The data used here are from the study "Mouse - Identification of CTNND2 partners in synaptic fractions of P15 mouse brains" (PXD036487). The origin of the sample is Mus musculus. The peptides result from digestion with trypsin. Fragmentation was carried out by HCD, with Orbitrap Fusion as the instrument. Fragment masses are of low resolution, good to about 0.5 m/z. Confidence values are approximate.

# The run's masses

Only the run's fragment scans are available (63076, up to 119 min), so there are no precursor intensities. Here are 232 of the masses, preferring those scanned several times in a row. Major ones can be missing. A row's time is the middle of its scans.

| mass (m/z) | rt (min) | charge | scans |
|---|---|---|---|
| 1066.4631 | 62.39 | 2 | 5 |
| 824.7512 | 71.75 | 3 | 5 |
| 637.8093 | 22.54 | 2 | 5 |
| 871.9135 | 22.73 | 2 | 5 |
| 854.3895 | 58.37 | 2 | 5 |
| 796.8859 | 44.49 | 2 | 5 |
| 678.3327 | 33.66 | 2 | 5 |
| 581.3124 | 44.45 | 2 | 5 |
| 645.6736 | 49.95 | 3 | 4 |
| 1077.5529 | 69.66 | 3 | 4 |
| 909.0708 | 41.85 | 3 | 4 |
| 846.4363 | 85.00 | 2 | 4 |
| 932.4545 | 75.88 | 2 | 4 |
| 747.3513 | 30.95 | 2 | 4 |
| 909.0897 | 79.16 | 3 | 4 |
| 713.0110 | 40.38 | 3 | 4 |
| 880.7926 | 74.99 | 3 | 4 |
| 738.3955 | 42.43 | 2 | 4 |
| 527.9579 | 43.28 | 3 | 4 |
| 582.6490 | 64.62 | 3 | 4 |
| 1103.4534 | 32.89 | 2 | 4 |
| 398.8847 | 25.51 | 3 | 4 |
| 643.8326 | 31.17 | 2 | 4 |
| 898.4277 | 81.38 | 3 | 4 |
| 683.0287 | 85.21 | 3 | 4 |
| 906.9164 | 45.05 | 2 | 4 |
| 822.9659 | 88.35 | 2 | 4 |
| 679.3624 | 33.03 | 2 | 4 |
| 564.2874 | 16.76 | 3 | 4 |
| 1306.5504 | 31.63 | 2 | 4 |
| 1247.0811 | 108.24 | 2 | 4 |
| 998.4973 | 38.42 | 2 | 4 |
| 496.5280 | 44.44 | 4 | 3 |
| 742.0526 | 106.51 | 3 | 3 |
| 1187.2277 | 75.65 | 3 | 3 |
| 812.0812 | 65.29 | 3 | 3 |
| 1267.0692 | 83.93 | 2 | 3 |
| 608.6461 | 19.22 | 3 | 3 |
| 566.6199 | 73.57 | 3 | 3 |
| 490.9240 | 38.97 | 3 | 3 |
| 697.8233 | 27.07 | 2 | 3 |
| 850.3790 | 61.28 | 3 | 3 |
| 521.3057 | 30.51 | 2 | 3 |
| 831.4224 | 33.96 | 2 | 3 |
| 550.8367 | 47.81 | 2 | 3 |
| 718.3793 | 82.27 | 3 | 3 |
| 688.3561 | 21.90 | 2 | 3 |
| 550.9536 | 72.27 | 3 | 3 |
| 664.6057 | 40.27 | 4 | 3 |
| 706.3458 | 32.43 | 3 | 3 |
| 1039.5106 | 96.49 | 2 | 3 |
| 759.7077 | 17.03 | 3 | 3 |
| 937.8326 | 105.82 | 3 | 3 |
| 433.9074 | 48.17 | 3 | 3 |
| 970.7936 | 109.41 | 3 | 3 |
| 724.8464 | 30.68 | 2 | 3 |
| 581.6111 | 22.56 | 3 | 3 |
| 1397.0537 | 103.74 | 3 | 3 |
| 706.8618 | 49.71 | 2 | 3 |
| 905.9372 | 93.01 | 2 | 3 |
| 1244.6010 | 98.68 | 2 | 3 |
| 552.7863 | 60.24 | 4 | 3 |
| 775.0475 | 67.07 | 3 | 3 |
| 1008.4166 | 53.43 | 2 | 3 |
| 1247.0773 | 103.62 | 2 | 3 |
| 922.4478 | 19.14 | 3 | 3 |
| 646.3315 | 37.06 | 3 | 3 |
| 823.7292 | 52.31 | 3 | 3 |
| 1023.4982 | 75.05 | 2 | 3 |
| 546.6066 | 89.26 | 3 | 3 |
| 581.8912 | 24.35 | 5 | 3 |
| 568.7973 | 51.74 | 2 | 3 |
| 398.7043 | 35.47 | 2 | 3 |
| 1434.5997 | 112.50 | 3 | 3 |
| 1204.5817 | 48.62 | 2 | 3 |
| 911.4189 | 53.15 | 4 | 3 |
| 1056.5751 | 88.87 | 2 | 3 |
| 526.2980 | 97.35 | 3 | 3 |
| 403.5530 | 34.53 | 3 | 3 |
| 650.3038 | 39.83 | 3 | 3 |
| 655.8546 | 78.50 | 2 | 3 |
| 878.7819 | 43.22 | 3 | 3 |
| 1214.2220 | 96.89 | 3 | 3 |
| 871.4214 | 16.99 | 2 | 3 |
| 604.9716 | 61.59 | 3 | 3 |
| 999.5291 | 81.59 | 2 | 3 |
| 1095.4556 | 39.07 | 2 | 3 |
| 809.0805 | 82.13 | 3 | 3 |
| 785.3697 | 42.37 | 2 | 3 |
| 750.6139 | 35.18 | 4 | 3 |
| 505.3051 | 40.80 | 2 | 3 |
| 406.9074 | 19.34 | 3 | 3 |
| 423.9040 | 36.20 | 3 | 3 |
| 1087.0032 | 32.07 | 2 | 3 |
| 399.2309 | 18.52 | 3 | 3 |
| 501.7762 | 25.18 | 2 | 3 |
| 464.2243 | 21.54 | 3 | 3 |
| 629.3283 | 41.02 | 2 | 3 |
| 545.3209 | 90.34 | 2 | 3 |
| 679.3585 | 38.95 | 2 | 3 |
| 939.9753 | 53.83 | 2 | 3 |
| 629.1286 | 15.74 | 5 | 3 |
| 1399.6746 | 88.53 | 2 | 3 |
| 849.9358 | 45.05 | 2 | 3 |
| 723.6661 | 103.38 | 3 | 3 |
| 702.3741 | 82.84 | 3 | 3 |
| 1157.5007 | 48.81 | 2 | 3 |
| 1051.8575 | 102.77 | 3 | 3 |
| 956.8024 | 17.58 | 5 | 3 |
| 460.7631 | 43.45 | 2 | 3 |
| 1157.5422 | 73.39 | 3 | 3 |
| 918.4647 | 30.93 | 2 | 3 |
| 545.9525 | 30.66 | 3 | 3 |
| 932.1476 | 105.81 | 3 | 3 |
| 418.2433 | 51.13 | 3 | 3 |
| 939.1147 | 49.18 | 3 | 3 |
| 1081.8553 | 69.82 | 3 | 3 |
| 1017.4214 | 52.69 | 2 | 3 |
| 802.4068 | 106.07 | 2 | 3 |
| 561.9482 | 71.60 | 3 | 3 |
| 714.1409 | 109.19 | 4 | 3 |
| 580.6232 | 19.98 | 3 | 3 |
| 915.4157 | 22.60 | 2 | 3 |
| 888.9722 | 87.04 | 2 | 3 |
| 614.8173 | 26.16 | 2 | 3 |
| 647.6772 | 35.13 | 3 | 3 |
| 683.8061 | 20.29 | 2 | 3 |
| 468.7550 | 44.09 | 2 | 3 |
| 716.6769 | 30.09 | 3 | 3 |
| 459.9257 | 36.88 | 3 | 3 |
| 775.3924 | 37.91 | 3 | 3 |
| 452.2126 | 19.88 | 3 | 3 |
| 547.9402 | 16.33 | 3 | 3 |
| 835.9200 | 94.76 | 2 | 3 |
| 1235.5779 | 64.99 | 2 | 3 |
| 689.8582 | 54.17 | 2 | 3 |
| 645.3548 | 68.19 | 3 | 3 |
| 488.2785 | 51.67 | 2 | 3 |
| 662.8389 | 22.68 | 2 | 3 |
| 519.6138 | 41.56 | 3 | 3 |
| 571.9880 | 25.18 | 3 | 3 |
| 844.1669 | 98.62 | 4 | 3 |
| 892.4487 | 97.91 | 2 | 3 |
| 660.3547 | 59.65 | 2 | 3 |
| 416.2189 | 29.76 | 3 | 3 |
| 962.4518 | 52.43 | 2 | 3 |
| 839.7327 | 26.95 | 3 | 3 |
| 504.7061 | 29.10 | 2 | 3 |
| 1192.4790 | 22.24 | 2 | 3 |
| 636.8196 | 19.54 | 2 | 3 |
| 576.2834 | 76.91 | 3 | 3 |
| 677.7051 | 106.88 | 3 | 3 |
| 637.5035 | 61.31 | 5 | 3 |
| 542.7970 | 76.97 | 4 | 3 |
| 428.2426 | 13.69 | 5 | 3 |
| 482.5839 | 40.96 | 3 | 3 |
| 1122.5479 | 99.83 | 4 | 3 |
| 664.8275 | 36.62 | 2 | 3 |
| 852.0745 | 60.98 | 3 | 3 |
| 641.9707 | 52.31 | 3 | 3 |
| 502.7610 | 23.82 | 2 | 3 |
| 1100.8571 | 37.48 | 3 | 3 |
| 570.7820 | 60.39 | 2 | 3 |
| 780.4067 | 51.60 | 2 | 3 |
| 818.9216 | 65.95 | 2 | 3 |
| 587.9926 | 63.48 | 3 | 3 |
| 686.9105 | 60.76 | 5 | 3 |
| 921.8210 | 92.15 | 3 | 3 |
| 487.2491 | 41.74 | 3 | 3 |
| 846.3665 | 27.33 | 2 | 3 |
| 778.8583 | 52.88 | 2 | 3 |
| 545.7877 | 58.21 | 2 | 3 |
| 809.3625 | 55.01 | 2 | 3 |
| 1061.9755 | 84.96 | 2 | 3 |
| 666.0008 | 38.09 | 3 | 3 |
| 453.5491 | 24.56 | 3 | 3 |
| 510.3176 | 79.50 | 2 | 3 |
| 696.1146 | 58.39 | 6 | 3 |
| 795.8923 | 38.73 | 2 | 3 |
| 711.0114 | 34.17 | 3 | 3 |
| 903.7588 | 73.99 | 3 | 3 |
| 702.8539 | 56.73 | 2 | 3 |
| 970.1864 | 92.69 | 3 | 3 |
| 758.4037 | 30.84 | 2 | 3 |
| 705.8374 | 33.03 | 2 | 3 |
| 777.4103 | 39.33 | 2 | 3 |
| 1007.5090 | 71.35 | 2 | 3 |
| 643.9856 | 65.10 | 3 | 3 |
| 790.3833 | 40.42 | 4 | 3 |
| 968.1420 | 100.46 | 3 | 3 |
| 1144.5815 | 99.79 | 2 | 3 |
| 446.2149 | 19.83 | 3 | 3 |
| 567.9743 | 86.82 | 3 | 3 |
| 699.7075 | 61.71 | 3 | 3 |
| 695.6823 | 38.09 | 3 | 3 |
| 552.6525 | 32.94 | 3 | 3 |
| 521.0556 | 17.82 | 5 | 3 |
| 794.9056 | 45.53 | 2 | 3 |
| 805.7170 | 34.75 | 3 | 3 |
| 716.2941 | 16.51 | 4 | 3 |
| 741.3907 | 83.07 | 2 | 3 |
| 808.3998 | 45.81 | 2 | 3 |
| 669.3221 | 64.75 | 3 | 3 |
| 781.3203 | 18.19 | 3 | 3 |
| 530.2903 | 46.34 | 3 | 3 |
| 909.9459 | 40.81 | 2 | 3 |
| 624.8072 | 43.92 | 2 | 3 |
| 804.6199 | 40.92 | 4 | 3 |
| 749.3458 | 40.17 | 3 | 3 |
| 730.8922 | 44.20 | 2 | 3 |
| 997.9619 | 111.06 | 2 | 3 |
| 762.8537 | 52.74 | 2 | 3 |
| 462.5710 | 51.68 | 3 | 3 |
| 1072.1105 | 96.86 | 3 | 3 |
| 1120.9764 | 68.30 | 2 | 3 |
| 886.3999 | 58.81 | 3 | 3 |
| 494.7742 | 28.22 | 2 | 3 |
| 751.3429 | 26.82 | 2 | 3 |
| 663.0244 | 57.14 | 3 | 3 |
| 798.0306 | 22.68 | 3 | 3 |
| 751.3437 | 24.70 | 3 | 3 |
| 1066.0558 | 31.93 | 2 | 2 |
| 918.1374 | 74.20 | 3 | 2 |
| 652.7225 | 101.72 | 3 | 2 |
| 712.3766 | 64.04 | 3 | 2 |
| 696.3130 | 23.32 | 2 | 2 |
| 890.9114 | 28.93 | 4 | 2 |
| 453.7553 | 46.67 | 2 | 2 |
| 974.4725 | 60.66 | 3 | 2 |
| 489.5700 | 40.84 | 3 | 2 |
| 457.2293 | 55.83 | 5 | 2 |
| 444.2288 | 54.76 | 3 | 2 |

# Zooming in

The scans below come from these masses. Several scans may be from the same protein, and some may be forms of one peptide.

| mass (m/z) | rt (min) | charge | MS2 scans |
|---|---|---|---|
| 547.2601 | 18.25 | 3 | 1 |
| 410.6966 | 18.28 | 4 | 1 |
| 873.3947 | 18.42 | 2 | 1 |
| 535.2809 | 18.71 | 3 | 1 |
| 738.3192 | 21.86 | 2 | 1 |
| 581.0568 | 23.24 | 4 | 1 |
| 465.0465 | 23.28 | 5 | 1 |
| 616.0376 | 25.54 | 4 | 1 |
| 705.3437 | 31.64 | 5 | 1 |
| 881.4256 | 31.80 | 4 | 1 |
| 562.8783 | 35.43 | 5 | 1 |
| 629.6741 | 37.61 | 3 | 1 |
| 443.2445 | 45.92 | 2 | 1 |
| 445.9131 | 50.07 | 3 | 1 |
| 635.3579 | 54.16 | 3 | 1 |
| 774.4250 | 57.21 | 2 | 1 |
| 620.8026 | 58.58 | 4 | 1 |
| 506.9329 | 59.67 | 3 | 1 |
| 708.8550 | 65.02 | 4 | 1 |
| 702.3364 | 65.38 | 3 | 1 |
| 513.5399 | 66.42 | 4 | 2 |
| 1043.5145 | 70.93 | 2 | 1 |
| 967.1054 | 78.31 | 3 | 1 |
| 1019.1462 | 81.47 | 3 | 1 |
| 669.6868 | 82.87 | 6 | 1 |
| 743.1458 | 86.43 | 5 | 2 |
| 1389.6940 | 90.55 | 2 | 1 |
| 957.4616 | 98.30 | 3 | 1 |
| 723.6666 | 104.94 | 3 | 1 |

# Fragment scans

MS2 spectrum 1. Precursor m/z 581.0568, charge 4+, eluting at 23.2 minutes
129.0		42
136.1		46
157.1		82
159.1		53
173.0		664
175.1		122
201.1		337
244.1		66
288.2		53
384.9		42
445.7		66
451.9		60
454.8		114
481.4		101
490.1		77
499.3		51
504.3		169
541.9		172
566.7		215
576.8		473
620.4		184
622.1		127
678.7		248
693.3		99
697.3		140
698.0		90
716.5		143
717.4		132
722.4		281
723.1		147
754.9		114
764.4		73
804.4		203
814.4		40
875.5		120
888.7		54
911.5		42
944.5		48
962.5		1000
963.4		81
Ranking:
* RPAAAASADRDDRGPPTSVAALR	confident
Labelled peaks:
a1 129.0
y1-H2O 157.1
y1 175.1
y2 288.2
y14 3+ 504.3
b11 2+ 541.9
y16 3+ 566.7
precursor-H2O 4+ 576.8
y12 2+ 620.4
b14-H2O 2+ or b14-NH3 2+ 697.3
b22 3+ or y22-H2O 3+ 716.5
y22 3+ 722.4
b15 2+ 754.9
y15-H2O 2+ 804.4
y8 814.4
y9 911.5

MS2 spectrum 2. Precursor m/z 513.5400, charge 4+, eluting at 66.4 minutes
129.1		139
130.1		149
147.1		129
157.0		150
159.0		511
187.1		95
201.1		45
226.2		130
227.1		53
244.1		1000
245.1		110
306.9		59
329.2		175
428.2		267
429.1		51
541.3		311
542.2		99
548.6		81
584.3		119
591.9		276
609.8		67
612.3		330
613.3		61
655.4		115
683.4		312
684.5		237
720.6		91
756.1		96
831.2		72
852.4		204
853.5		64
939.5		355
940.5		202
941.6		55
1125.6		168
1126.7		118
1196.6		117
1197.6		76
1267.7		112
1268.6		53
Ranking: unassigned

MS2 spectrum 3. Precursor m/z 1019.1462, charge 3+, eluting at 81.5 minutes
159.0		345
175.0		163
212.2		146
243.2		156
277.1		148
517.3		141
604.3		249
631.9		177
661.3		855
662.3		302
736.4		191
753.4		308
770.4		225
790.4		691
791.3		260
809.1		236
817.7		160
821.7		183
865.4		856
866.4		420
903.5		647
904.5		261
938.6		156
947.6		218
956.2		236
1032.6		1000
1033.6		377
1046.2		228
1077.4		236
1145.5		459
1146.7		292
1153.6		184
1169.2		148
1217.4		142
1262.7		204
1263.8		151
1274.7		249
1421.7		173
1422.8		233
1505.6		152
Ranking:
* VYRDTTEPNWNEEFEIELEGSQTLR	confident
Labelled peaks:
imm W 159.0
y1 175.0
y4 517.3
y5 604.3
b10 2+ 631.9
y6 661.3
y6 M+1 662.3
b6 736.4
b12 2+ 753.4
y7 790.4
y7 M+1 791.3
b13-H2O 2+ 809.1
b13 2+ 817.7
b7 865.4
b7 M+1 866.4
y8 903.5
y8 M+1 904.5
b15 2+ 956.2
y9 1032.6
y9 M+1 1033.6
b17 2+ 1077.4
y10 1145.5
y10 M+1 1146.7
b10 1262.7
b10 M+1 1263.8
y11 1274.7
y12 1421.7
b12 1505.6

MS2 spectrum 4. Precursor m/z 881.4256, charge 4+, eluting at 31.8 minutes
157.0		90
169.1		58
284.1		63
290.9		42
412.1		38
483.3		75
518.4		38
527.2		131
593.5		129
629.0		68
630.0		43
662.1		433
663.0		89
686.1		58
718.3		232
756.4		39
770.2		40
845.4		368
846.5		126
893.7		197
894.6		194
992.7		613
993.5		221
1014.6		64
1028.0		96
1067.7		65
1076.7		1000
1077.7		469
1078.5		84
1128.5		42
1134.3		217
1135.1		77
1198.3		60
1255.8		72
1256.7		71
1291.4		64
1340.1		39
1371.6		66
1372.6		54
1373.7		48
Ranking:
* ASAPRPPPAPADGADPAPVEESEARPDGEGSPSKGR	fairly confident
Labelled peaks:
y1-H2O 157.0
b6 2+ 290.9
b5 483.3
y5-NH3 527.2
b13 2+ 593.5
b14 2+ 629.0
y19 3+ 662.1
y21 3+ 718.3
b17 2+ 770.2
b9 845.4
b9 M+1 846.5
y27 3+ 893.7
y19 2+ 992.7
y20 2+ 1028.0
y21-H2O 2+ 1067.7
y21 2+ 1076.7
b12 1128.5
y22 2+ 1134.3
y24 2+ 1198.3
y25 2+ 1255.8
y26 2+ 1291.4
y27 2+ 1340.1
b15 1371.6
b15 M+1 1372.6

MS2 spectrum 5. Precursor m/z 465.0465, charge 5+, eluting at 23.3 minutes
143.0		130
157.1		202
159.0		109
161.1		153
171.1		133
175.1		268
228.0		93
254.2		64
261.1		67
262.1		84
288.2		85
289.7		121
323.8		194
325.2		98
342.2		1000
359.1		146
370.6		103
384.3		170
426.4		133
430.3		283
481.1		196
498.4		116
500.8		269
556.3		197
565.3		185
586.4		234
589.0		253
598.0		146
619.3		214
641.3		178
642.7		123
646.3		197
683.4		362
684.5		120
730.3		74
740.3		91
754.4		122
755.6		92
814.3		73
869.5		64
The same neutral mass as scan 1, in a different charge state and at about the same time. Shared peaks include that scan's b15 2+, y1, y2 and y8.
Ranking:
* RPAAAASADRDDRGPPTSVAALR	confident
Labelled peaks:
y1-H2O 157.1
y1 175.1
b2 254.2
y2 288.2
b3 325.2
y3-NH3 342.2
y3 359.1
y4 430.3
y18 3+ 619.3
b15 2+ 754.4
y8 814.3

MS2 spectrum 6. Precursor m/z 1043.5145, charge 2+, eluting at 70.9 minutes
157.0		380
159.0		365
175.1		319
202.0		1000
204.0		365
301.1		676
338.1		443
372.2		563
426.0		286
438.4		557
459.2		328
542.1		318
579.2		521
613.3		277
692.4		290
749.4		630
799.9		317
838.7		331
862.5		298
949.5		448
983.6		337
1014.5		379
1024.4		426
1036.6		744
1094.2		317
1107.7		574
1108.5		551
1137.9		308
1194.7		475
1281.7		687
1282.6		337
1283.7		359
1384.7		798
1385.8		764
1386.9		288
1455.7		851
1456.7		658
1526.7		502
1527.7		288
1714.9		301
Ranking:
* SNVASTAACSSASSLGLGLAYR	confident
Labelled peaks:
y1-H2O 157.0
y1 175.1
b2 202.0
b3 301.1
y2 338.1
b4 372.2
b5 459.2
b6-H2O 542.1
y5 579.2
b7-H2O 613.3
y6 692.4
y7 749.4
y8 862.5
y9 949.5
y10 1036.6
y11 1107.7
y12 1194.7
y13 1281.7
y13 M+1 1282.6
y14 1384.7
y14 M+1 1385.8
y15 1455.7
y15 M+1 1456.7
y16 1526.7
y16 M+1 1527.7
y18 1714.9

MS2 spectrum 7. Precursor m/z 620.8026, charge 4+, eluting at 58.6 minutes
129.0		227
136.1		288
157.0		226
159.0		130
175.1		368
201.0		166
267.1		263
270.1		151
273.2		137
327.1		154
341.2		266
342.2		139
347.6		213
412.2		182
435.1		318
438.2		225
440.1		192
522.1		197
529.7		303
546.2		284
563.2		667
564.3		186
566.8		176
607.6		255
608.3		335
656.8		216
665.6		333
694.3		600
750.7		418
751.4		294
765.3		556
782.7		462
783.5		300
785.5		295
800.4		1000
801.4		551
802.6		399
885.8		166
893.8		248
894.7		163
Ranking:
* VNDKEVSDRISSLGSQAMQMER	fairly confident
Labelled peaks:
y1-H2O 157.0
y1 175.1
y5 2+ 347.6
y3 435.1
b4-NH3 440.1
y4-NH3 546.2
y4 563.2
y4 M+1 564.3
b12-H2O 2+ 656.8
b12 2+ 665.6
y5 694.3
b14 2+ 750.7
y6 765.3
b15-H2O 2+ 785.5
b17 2+ 893.8

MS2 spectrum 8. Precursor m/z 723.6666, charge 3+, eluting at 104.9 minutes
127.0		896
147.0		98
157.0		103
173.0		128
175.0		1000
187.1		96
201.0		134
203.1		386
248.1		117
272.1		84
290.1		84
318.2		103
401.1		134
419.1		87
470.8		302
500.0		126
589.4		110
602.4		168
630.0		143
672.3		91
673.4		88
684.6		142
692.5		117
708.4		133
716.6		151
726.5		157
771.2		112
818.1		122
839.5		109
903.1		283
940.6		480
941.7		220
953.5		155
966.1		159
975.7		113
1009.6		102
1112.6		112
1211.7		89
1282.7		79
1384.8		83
Ranking: unidentified

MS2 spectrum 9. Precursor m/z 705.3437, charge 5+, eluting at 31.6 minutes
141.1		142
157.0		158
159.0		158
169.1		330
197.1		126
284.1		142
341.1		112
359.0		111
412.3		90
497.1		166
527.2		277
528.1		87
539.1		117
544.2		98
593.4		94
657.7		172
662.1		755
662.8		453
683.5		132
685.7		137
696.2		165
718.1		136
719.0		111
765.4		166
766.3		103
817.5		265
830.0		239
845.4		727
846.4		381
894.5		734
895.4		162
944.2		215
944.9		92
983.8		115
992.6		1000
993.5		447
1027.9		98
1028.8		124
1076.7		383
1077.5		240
The same neutral mass as scan 4, in a different charge state and at about the same time. Shared peaks include scan 4's b9, b13 2+, y19 2+, y19 3+, y20 2+, y21 2+ and y21 3+.
Ranking:
* ASAPRPPPAPADGADPAPVEESEARPDGEGSPSKGR	fairly confident
Labelled peaks:
b2-H2O 141.1
y1-H2O 157.0
b2 159.0
y5-NH3 527.2
y5-NH3 M+1 528.1
y5 544.2
b13 2+ 593.4
y19 3+ 662.1
y20 3+ 685.7
y21 3+ 718.1
y15 2+ 765.4
y8 817.5
y16 2+ 830.0
b9 845.4
b9 M+1 846.4
y17 2+ 894.5
y18 2+ 944.2
y19 2+ 992.6
y20 2+ 1027.9
y21 2+ 1076.7

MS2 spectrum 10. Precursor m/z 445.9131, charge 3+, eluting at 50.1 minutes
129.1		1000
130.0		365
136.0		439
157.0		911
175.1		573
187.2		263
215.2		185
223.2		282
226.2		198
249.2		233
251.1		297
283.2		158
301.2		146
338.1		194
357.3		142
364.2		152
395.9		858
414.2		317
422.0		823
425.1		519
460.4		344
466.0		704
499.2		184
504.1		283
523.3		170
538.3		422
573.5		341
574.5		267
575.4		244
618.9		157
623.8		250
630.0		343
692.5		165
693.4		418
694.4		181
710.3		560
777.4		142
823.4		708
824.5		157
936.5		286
Ranking:
* VGDKILGDLSYR	confident
Labelled peaks:
a2 129.1
imm Y 136.0
b2 157.0
y1 175.1
y2 338.1
y3 425.1
y4 538.3
y11 2+ 618.9
y6 710.3
y7 823.4
y7 M+1 824.5
y8 936.5

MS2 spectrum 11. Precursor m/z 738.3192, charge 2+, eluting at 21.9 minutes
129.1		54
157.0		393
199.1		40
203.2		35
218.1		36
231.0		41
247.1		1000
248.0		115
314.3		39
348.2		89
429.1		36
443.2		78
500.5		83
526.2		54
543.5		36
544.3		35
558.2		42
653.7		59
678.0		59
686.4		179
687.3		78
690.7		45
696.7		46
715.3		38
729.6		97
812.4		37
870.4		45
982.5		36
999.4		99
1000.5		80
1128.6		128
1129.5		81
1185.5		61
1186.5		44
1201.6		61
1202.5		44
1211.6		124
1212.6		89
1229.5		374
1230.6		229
Ranking:
* KGQEGGEPSEETPM	confident
Labelled peaks:
y2 247.1
b3 314.3
y3 348.2
b4 443.2
b10 2+ or b5 500.5
b7 686.4
b7 M+1 687.3
precursor-H2O 2+ 729.6
b9 870.4
b10-NH3 982.5
b10 999.4
b10 M+1 1000.5
b11 1128.6
b11 M+1 1129.5
a12 1201.6
b12-H2O 1211.6
b12 1229.5
b12 M+1 1230.6

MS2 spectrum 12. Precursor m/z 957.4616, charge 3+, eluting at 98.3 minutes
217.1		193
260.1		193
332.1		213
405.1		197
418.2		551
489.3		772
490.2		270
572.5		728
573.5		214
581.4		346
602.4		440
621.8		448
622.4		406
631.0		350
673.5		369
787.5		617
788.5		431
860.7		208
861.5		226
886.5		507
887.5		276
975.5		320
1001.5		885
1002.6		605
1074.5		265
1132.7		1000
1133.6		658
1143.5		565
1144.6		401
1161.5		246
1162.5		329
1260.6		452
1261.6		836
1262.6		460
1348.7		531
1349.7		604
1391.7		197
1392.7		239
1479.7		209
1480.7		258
Ranking:
* AAFDVNNKDVSVMMSEMDVNAIAGTLK	confident
Labelled peaks:
y2 260.1
b4 405.1
y4 418.2
y5 489.3
y5 M+1 490.2
b11 2+ 581.4
y6 602.4
b12 2+ 631.0
y7 673.5
y8 787.5
y9 886.5
y9 M+1 887.5
b9 975.5
y10 1001.5
y10 M+1 1002.6
b10 1074.5
y11 1132.7
y11 M+1 1133.6
b11-H2O 1143.5
b11-H2O M+1 1144.6
b11 1161.5
b12 1260.6
y12 1261.6
y12 M+1 1262.6
y13 1348.7
b13 1391.7
y14 1479.7

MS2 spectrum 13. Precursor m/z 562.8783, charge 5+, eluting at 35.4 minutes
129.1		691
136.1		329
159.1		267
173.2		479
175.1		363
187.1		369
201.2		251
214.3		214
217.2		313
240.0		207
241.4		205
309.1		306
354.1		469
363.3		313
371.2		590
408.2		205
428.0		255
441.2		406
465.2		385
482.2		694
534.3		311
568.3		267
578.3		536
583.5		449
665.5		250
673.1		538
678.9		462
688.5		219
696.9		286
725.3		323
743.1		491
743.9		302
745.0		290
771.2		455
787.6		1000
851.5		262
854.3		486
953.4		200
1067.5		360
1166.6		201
Ranking:
* KGPAQPGSADAEKPFYVNVEFHHER	confident
Labelled peaks:
imm Y 136.1
y1 175.1
b5 2+ 241.4
b4 354.1
y5 2+ 363.3
y6 2+ 428.0
y3 441.2
b5-NH3 465.2
b5 482.2
y8 2+ 534.3
y13 3+ 568.3
y4 578.3
y10 2+ 665.5
y16 3+ 673.1
y17 3+ 696.9
y5 725.3
y12 2+ 787.6
y13 2+ 851.5
y6 854.3
y7 953.4
y8 1067.5
y9 1166.6

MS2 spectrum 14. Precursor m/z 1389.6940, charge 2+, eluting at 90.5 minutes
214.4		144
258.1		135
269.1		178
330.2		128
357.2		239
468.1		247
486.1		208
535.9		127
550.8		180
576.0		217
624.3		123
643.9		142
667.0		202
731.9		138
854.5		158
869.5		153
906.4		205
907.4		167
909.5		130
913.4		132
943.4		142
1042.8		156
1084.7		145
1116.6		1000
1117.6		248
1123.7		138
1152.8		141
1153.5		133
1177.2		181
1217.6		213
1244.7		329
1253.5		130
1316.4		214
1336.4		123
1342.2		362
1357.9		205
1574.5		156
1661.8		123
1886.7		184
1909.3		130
Ranking:
* QVQEVGLDGTETYLQPLSMSQNLAR picked at isotope +1	tentative
Labelled peaks:
b6-NH3 624.3
b8 869.5
y8 906.4
b9-NH3 909.5
y10 1116.6
y10 M+1 1117.6
y11 1244.7
y24-H2O 2+ 1316.4
y12 1357.9
b15 1661.8

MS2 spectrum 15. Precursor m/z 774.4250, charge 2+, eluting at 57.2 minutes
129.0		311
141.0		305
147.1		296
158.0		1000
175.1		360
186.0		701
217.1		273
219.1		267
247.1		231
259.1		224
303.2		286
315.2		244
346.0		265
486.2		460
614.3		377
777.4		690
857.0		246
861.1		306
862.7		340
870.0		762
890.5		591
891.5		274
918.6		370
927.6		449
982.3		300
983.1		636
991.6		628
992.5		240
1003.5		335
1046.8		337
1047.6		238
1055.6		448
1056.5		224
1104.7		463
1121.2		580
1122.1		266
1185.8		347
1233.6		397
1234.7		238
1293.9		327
Ranking:
* NSLETLLYKPVDR	confident
Labelled peaks:
y1 175.1
b3 315.2
y4 486.2
y5 614.3
y6 777.4
y7 890.5
y7 M+1 891.5
y8 1003.5
y9 1104.7
y10 1233.6
y10 M+1 1234.7

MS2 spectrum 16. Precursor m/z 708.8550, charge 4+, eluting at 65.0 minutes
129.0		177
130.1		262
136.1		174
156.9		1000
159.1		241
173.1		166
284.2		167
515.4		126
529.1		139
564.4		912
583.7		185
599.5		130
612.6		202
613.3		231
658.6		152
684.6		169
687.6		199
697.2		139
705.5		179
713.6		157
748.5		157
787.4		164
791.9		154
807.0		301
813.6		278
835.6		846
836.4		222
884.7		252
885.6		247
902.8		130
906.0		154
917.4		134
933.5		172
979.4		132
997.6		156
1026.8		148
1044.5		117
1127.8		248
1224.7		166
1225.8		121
Ranking:
* STQTESFPWVGGETTPGHFVLSSPRK	fairly confident
Labelled peaks:
y1-NH3 130.1
imm W 159.1
y10 2+ 564.4
y6 687.6
y15 2+ 807.0
y16 2+ 835.6
y8 933.5
y19 2+ 1026.8
y10 1127.8
y11 1224.7
y11 M+1 1225.8

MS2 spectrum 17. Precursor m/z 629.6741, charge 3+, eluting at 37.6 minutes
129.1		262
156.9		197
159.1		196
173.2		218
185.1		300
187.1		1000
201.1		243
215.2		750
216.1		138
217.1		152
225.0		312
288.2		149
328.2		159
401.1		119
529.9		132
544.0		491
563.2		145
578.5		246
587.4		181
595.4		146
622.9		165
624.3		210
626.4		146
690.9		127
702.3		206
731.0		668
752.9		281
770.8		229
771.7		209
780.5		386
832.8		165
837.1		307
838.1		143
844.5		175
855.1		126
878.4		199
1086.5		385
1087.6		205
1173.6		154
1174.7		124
Ranking:
* TLIVSEASPENGKESVVK	fairly confident
Labelled peaks:
y1-H2O 129.1
y3 2+ 173.2
a2 187.1
b2 215.2
b3 328.2
y10 2+ 544.0
y11-H2O 2+ 578.5
y11 2+ 587.4
y12 2+ 622.9
y14 2+ 731.0
y15 2+ 780.5
y16 2+ 837.1
y10 1086.5
y10 M+1 1087.6
y11 1173.6
y11 M+1 1174.7

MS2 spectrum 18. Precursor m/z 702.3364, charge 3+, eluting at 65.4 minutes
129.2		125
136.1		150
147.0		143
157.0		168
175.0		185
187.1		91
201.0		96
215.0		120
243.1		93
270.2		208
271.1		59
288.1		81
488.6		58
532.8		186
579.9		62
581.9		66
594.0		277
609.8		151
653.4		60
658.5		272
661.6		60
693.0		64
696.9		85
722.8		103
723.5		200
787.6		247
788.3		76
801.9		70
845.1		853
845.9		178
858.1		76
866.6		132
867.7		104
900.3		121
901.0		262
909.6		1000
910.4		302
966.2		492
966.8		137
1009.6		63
Ranking:
* SSLEDEEEPIRSPWFGAR	confident
Labelled peaks:
a2 147.0
b2-H2O or y1-H2O 157.0
y1 or b2 175.0
b3-H2O 270.2
b3 288.1
y10 2+ 594.0
y11 2+ 658.5
y12 2+ 722.8
y13 2+ 787.6
y14 2+ 845.1
y15 2+ 909.6
y16 2+ or b17 2+ 966.2
y17 2+ 1009.6

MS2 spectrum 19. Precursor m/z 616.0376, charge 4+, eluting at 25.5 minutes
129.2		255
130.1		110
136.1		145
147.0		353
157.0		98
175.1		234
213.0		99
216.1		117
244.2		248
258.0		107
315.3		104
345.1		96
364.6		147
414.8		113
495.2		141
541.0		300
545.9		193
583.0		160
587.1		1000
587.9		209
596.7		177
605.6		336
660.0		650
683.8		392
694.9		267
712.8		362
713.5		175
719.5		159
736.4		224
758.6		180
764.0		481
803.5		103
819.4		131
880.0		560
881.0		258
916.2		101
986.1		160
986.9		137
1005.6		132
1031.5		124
Ranking:
* SSTSQPDPRTETSEDDLGDKAPK	fairly confident
Labelled peaks:
y1-H2O 129.2
y1 147.0
b2-H2O 157.0
b2 175.1
y2 244.2
b3-H2O 258.0
y3 315.3
b4-H2O 345.1
y16 3+ 587.1
y16 2+ 880.0
y18 2+ 986.1

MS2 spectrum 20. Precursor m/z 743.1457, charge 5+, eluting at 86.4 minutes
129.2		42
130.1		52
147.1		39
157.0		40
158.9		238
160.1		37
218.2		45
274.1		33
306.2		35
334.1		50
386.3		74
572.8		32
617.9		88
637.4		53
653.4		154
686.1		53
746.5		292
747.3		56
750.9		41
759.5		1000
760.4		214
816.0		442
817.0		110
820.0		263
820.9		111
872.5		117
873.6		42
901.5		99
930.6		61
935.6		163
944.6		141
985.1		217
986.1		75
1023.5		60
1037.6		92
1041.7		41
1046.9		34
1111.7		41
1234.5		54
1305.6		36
Ranking:
* REEFRPEAEEEDIIGSWFWAGDEDRFEPAAK	fairly confident
Labelled peaks:
y1-NH3 130.1
y1 147.1
imm W 158.9
y2 218.2
y4 386.3
b9 2+ 572.8
y11 2+ 617.9
b10 2+ 637.4
y12 2+ 653.4
y13 2+ 746.5
b12 2+ 759.5
b13 2+ 816.0
y14 2+ 820.0
b14 2+ 872.5
b16-H2O 2+ 935.6
b16 2+ or b7 944.6
y17 2+ 985.1
b17 2+ 1037.6
y18 2+ 1041.7
y11 1234.5
y12 1305.6

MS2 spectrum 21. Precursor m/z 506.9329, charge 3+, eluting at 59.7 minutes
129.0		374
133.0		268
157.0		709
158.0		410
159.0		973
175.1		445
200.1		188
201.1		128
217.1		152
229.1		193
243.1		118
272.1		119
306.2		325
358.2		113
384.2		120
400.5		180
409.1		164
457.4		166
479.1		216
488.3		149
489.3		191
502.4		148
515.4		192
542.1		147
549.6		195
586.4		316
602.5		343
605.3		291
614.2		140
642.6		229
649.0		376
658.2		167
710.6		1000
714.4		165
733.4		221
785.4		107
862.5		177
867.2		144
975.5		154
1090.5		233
Ranking:
* VSELDLEKGLEMR	confident
Labelled peaks:
y1 175.1
y2 306.2
y6-H2O 2+ or y9-H2O 3+ 358.2
y8 2+ 488.3
y10 2+ 602.5
y5 605.3
y12 2+ 710.6
y6 733.4
y7 862.5
y8 975.5
y9 1090.5

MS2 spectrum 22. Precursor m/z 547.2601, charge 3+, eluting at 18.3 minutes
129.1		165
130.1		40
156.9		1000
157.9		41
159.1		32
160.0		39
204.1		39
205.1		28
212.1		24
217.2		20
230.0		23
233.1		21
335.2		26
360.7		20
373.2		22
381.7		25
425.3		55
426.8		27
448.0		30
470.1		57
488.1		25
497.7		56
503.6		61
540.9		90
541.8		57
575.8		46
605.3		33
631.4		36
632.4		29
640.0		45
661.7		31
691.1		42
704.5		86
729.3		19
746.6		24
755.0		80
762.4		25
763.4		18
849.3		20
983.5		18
Ranking:
* MTKEDGESADKLMGK	confident
Labelled peaks:
y1-H2O 129.1
y2 204.1
b2 233.1
y3 335.2
y7 2+ 381.7
y8 2+ 425.3
y11 2+ 575.8
b5 605.3
y6 691.1
y13 2+ 704.5
y14 2+ 755.0
y7 762.4
y8 849.3

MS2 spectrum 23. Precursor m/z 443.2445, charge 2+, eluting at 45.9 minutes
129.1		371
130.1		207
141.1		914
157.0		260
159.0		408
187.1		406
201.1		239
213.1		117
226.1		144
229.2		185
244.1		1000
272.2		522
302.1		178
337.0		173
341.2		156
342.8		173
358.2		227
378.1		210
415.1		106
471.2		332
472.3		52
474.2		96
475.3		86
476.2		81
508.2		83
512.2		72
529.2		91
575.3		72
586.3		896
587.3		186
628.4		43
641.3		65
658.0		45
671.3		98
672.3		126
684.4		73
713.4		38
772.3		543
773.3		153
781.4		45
Ranking:
* LWDINPK	confident
Labelled peaks:
y1-H2O 129.1
imm W 159.0
y2-H2O 226.1
y2 244.1
a2 272.2
y3-NH3 341.2
y3 358.2
b3 415.1
y4 471.2
y4 M+1 472.3
y5 586.3
y5 M+1 587.3
y6 772.3
y6 M+1 773.3

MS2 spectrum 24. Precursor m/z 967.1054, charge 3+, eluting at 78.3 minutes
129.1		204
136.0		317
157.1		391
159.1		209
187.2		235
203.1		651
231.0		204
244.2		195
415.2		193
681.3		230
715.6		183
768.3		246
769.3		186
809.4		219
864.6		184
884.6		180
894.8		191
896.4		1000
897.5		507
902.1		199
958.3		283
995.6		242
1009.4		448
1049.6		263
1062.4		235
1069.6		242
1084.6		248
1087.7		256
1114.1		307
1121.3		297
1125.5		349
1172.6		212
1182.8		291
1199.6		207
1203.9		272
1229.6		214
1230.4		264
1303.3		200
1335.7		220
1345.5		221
Ranking:
* MVDSVFKNYDLDQDGYISQEEFEK	fairly confident
Labelled peaks:
y1-H2O 129.1
imm Y 136.0
a2 203.1
b2 231.0
b4-H2O 415.2
y5 681.3
y6 809.4
b15 2+ 864.6
y7 896.4
y7 M+1 897.5
y8 1009.4
b9 1084.6
y9 1172.6
b10 1199.6
y10 1229.6

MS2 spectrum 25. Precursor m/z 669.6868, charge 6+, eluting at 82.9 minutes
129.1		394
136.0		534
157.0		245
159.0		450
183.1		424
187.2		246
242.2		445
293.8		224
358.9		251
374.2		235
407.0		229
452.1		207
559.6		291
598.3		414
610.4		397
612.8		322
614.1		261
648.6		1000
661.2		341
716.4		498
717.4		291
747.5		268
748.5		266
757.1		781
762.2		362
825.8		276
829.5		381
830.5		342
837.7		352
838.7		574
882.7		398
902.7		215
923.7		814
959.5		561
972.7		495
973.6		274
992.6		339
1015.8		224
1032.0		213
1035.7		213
Ranking:
* LQTVHHIPLTINKEDDESPGLYGFLHVIVHSATGFK	fairly confident
Labelled peaks:
y1-H2O 129.1
imm Y 136.0
b2 242.2
b6 2+ 358.9
y7 2+ 374.2
y4 452.1
y11 2+ 598.3
y6 610.4
y18 3+ 648.6
b6 716.4
b6 M+1 717.4
y7 747.5
y14 2+ 757.1
b7 829.5
y15 2+ 838.7
b24 3+ 902.7
y17 2+ 923.7
y9 959.5
b17 2+ or y27 3+ 992.6
y19 2+ 1015.8

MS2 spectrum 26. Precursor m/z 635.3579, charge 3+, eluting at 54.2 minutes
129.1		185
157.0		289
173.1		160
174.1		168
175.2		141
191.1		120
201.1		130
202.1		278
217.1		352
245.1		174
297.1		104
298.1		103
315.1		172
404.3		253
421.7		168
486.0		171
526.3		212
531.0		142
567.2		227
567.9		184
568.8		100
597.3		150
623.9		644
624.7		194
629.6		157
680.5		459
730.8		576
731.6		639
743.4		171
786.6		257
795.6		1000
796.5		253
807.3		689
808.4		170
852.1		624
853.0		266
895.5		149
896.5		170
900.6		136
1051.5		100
Ranking:
* NSLETLLYKPVDRVTR	confident
Labelled peaks:
a2 174.1
b2 202.1
b3-H2O 297.1
b3 315.1
y7 2+ 421.7
y8 2+ 486.0
y9 2+ 567.2
y10 2+ 623.9
y11 2+ 680.5
y12 2+ 730.8
a7 743.4
y13-H2O 2+ 786.6
y13 2+ 795.6
y14 2+ 852.1
y15 2+ 895.5

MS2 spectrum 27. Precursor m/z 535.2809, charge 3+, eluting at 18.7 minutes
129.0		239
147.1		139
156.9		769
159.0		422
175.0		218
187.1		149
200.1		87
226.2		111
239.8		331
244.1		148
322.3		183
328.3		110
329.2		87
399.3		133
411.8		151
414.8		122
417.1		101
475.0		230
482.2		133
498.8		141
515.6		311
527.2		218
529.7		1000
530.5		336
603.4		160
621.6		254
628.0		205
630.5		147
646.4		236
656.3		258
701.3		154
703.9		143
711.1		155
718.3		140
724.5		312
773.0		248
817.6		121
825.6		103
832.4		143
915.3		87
Ranking:
* RLEQEVNQERFR	confident
Labelled peaks:
a1 129.0
y1-H2O 156.9
y1 175.0
b3 2+ 200.1
y3 2+ 239.8
y2 322.3
b3 399.3
y7 2+ 475.0
b4 527.2
precursor-H2O 3+ 529.7
y9 2+ 603.4
b5 656.3
y5-NH3 718.3
y11 2+ 724.5

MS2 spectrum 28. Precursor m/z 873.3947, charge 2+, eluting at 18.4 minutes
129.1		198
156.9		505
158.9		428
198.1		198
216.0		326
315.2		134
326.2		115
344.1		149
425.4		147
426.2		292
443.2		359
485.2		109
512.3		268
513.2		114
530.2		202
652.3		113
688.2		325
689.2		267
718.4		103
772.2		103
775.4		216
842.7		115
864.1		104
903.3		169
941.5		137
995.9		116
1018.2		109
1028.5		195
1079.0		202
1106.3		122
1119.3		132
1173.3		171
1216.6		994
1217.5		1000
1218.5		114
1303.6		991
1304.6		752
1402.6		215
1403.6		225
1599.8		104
Ranking:
* GASQVSPSEQSPEADEK	confident
Labelled peaks:
b2 or y1-H2O 129.1
b3-H2O 198.1
b3 216.0
b4-H2O 326.2
b4 344.1
b5-NH3 426.2
b5 443.2
b6-H2O 512.3
b6 530.2
y12 2+ 652.3
y6 688.2
y7 775.4
precursor-H2O 2+ 864.1
y8 903.3
y10 1119.3
y11 1216.6
y12 1303.6
y12 M+1 1304.6
y13 1402.6
y13 M+1 1403.6
b16 or y15-H2O 1599.8

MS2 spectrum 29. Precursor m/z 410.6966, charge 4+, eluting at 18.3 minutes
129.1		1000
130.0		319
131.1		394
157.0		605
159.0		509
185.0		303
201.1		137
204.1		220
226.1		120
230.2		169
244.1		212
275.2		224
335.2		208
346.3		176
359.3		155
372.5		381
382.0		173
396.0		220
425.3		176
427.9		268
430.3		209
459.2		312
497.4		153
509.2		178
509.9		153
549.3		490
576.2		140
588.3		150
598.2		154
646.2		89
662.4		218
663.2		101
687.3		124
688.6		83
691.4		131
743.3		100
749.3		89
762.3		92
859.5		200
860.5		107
The same neutral mass as scan 22, at another charge and at about the same time. Recurring here: that scan's y2, y3, y6, y7, y7 2+ and y8 2+.
Ranking:
* MTKEDGESADKLMGK	confident
Labelled peaks:
y1-H2O 129.1
y2 204.1
y3 335.2
y6 2+ or y10 3+ 346.3
y7 2+ 382.0
y8 2+ 425.3
y5 or y11 2+ 576.2
b6 662.4
b6 M+1 663.2
y6 691.4
y7 762.3

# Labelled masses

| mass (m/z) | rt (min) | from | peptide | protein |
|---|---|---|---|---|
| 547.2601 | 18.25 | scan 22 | MTKEDGESADKLMGK | Bcr |
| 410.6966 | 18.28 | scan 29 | MTKEDGESADKLMGK | Bcr |
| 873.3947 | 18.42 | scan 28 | GASQVSPSEQSPEADEK | Ttc3 |
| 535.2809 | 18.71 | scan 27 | RLEQEVNQERFR | Bcr |
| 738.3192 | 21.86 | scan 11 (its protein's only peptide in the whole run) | KGQEGGEPSEETPM | P2ry12 (rests on one peptide) |
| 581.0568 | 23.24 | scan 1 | RPAAAASADRDDRGPPTSVAALR | Bcr |
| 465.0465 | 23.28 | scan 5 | RPAAAASADRDDRGPPTSVAALR | Bcr |
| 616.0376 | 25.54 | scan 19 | SSTSQPDPRTETSEDDLGDKAPK | Reep2 |
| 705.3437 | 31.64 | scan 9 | ASAPRPPPAPADGADPAPVEESEARPDGEGSPSKGR | Bcr |
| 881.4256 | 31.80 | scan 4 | ASAPRPPPAPADGADPAPVEESEARPDGEGSPSKGR | Bcr |
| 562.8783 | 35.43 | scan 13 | KGPAQPGSADAEKPFYVNVEFHHER | Bcr |
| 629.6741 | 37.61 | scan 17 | TLIVSEASPENGKESVVK | Gprasp1 |
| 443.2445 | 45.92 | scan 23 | LWDINPK | Ttc3 |
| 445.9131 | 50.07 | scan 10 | VGDKILGDLSYR | Med17 |
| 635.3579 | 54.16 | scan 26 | NSLETLLYKPVDRVTR | Bcr |
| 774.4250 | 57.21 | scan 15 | NSLETLLYKPVDR | Bcr |
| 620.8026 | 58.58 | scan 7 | VNDKEVSDRISSLGSQAMQMER | Bcr |
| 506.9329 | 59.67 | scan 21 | VSELDLEKGLEMR | Bcr |
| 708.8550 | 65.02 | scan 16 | STQTESFPWVGGETTPGHFVLSSPRK | Rasgrp1 |
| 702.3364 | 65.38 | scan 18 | SSLEDEEEPIRSPWFGAR | Gprasp1 |
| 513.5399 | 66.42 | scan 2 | unknown | - |
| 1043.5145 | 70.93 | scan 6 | SNVASTAACSSASSLGLGLAYR | Ina |
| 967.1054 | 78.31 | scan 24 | MVDSVFKNYDLDQDGYISQEEFEK | Rasgrp1 |
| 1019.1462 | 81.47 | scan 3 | VYRDTTEPNWNEEFEIELEGSQTLR | Bcr |
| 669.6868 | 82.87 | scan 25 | LQTVHHIPLTINKEDDESPGLYGFLHVIVHSATGFK | Bcr |
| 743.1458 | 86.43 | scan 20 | REEFRPEAEEEDIIGSWFWAGDEDRFEPAAK | Gprasp1 |
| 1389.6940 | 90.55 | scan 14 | QVQEVGLDGTETYLQPLSMSQNLAR picked at isotope +1 (uncertain) | Med17, if the peptide is right |
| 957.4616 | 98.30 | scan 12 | AAFDVNNKDVSVMMSEMDVNAIAGTLK | Bcr |
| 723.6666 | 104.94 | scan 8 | unknown | - |

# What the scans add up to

- Scans 1, 3, 4, 5, 7, 9, 12, 13, 15, 21, 22, 25, 26, 27 and 29: 12 peptides of Breakpoint cluster region protein (Bcr, Q6PAJ1). These scans cover residues 44-55, 92-127, 133-155, 163-187, 192-213, 486-498, 636-651, 888-923, 948-972, 985-999 and 1102-1128 of its 1270 residues.
- Scans 16 and 24: 2 peptides of RAS guanyl-releasing protein 1 (Rasgrp1, Q9Z1S3). These scans cover residues 474-497 and 672-697 of its 795 residues.
- Scans 17, 18 and 20: 3 peptides of G-protein coupled receptor-associated sorting protein 1 (Gprasp1, Q5U4C1). These scans cover residues 628-645, 763-793 and 916-933 of its 1347 residues.
- Scans 23 and 28: 2 peptides of E3 ubiquitin-protein ligase TTC3 (Ttc3, O88196). These scans cover residues 1097-1103 and 1789-1805 of its 1979 residues.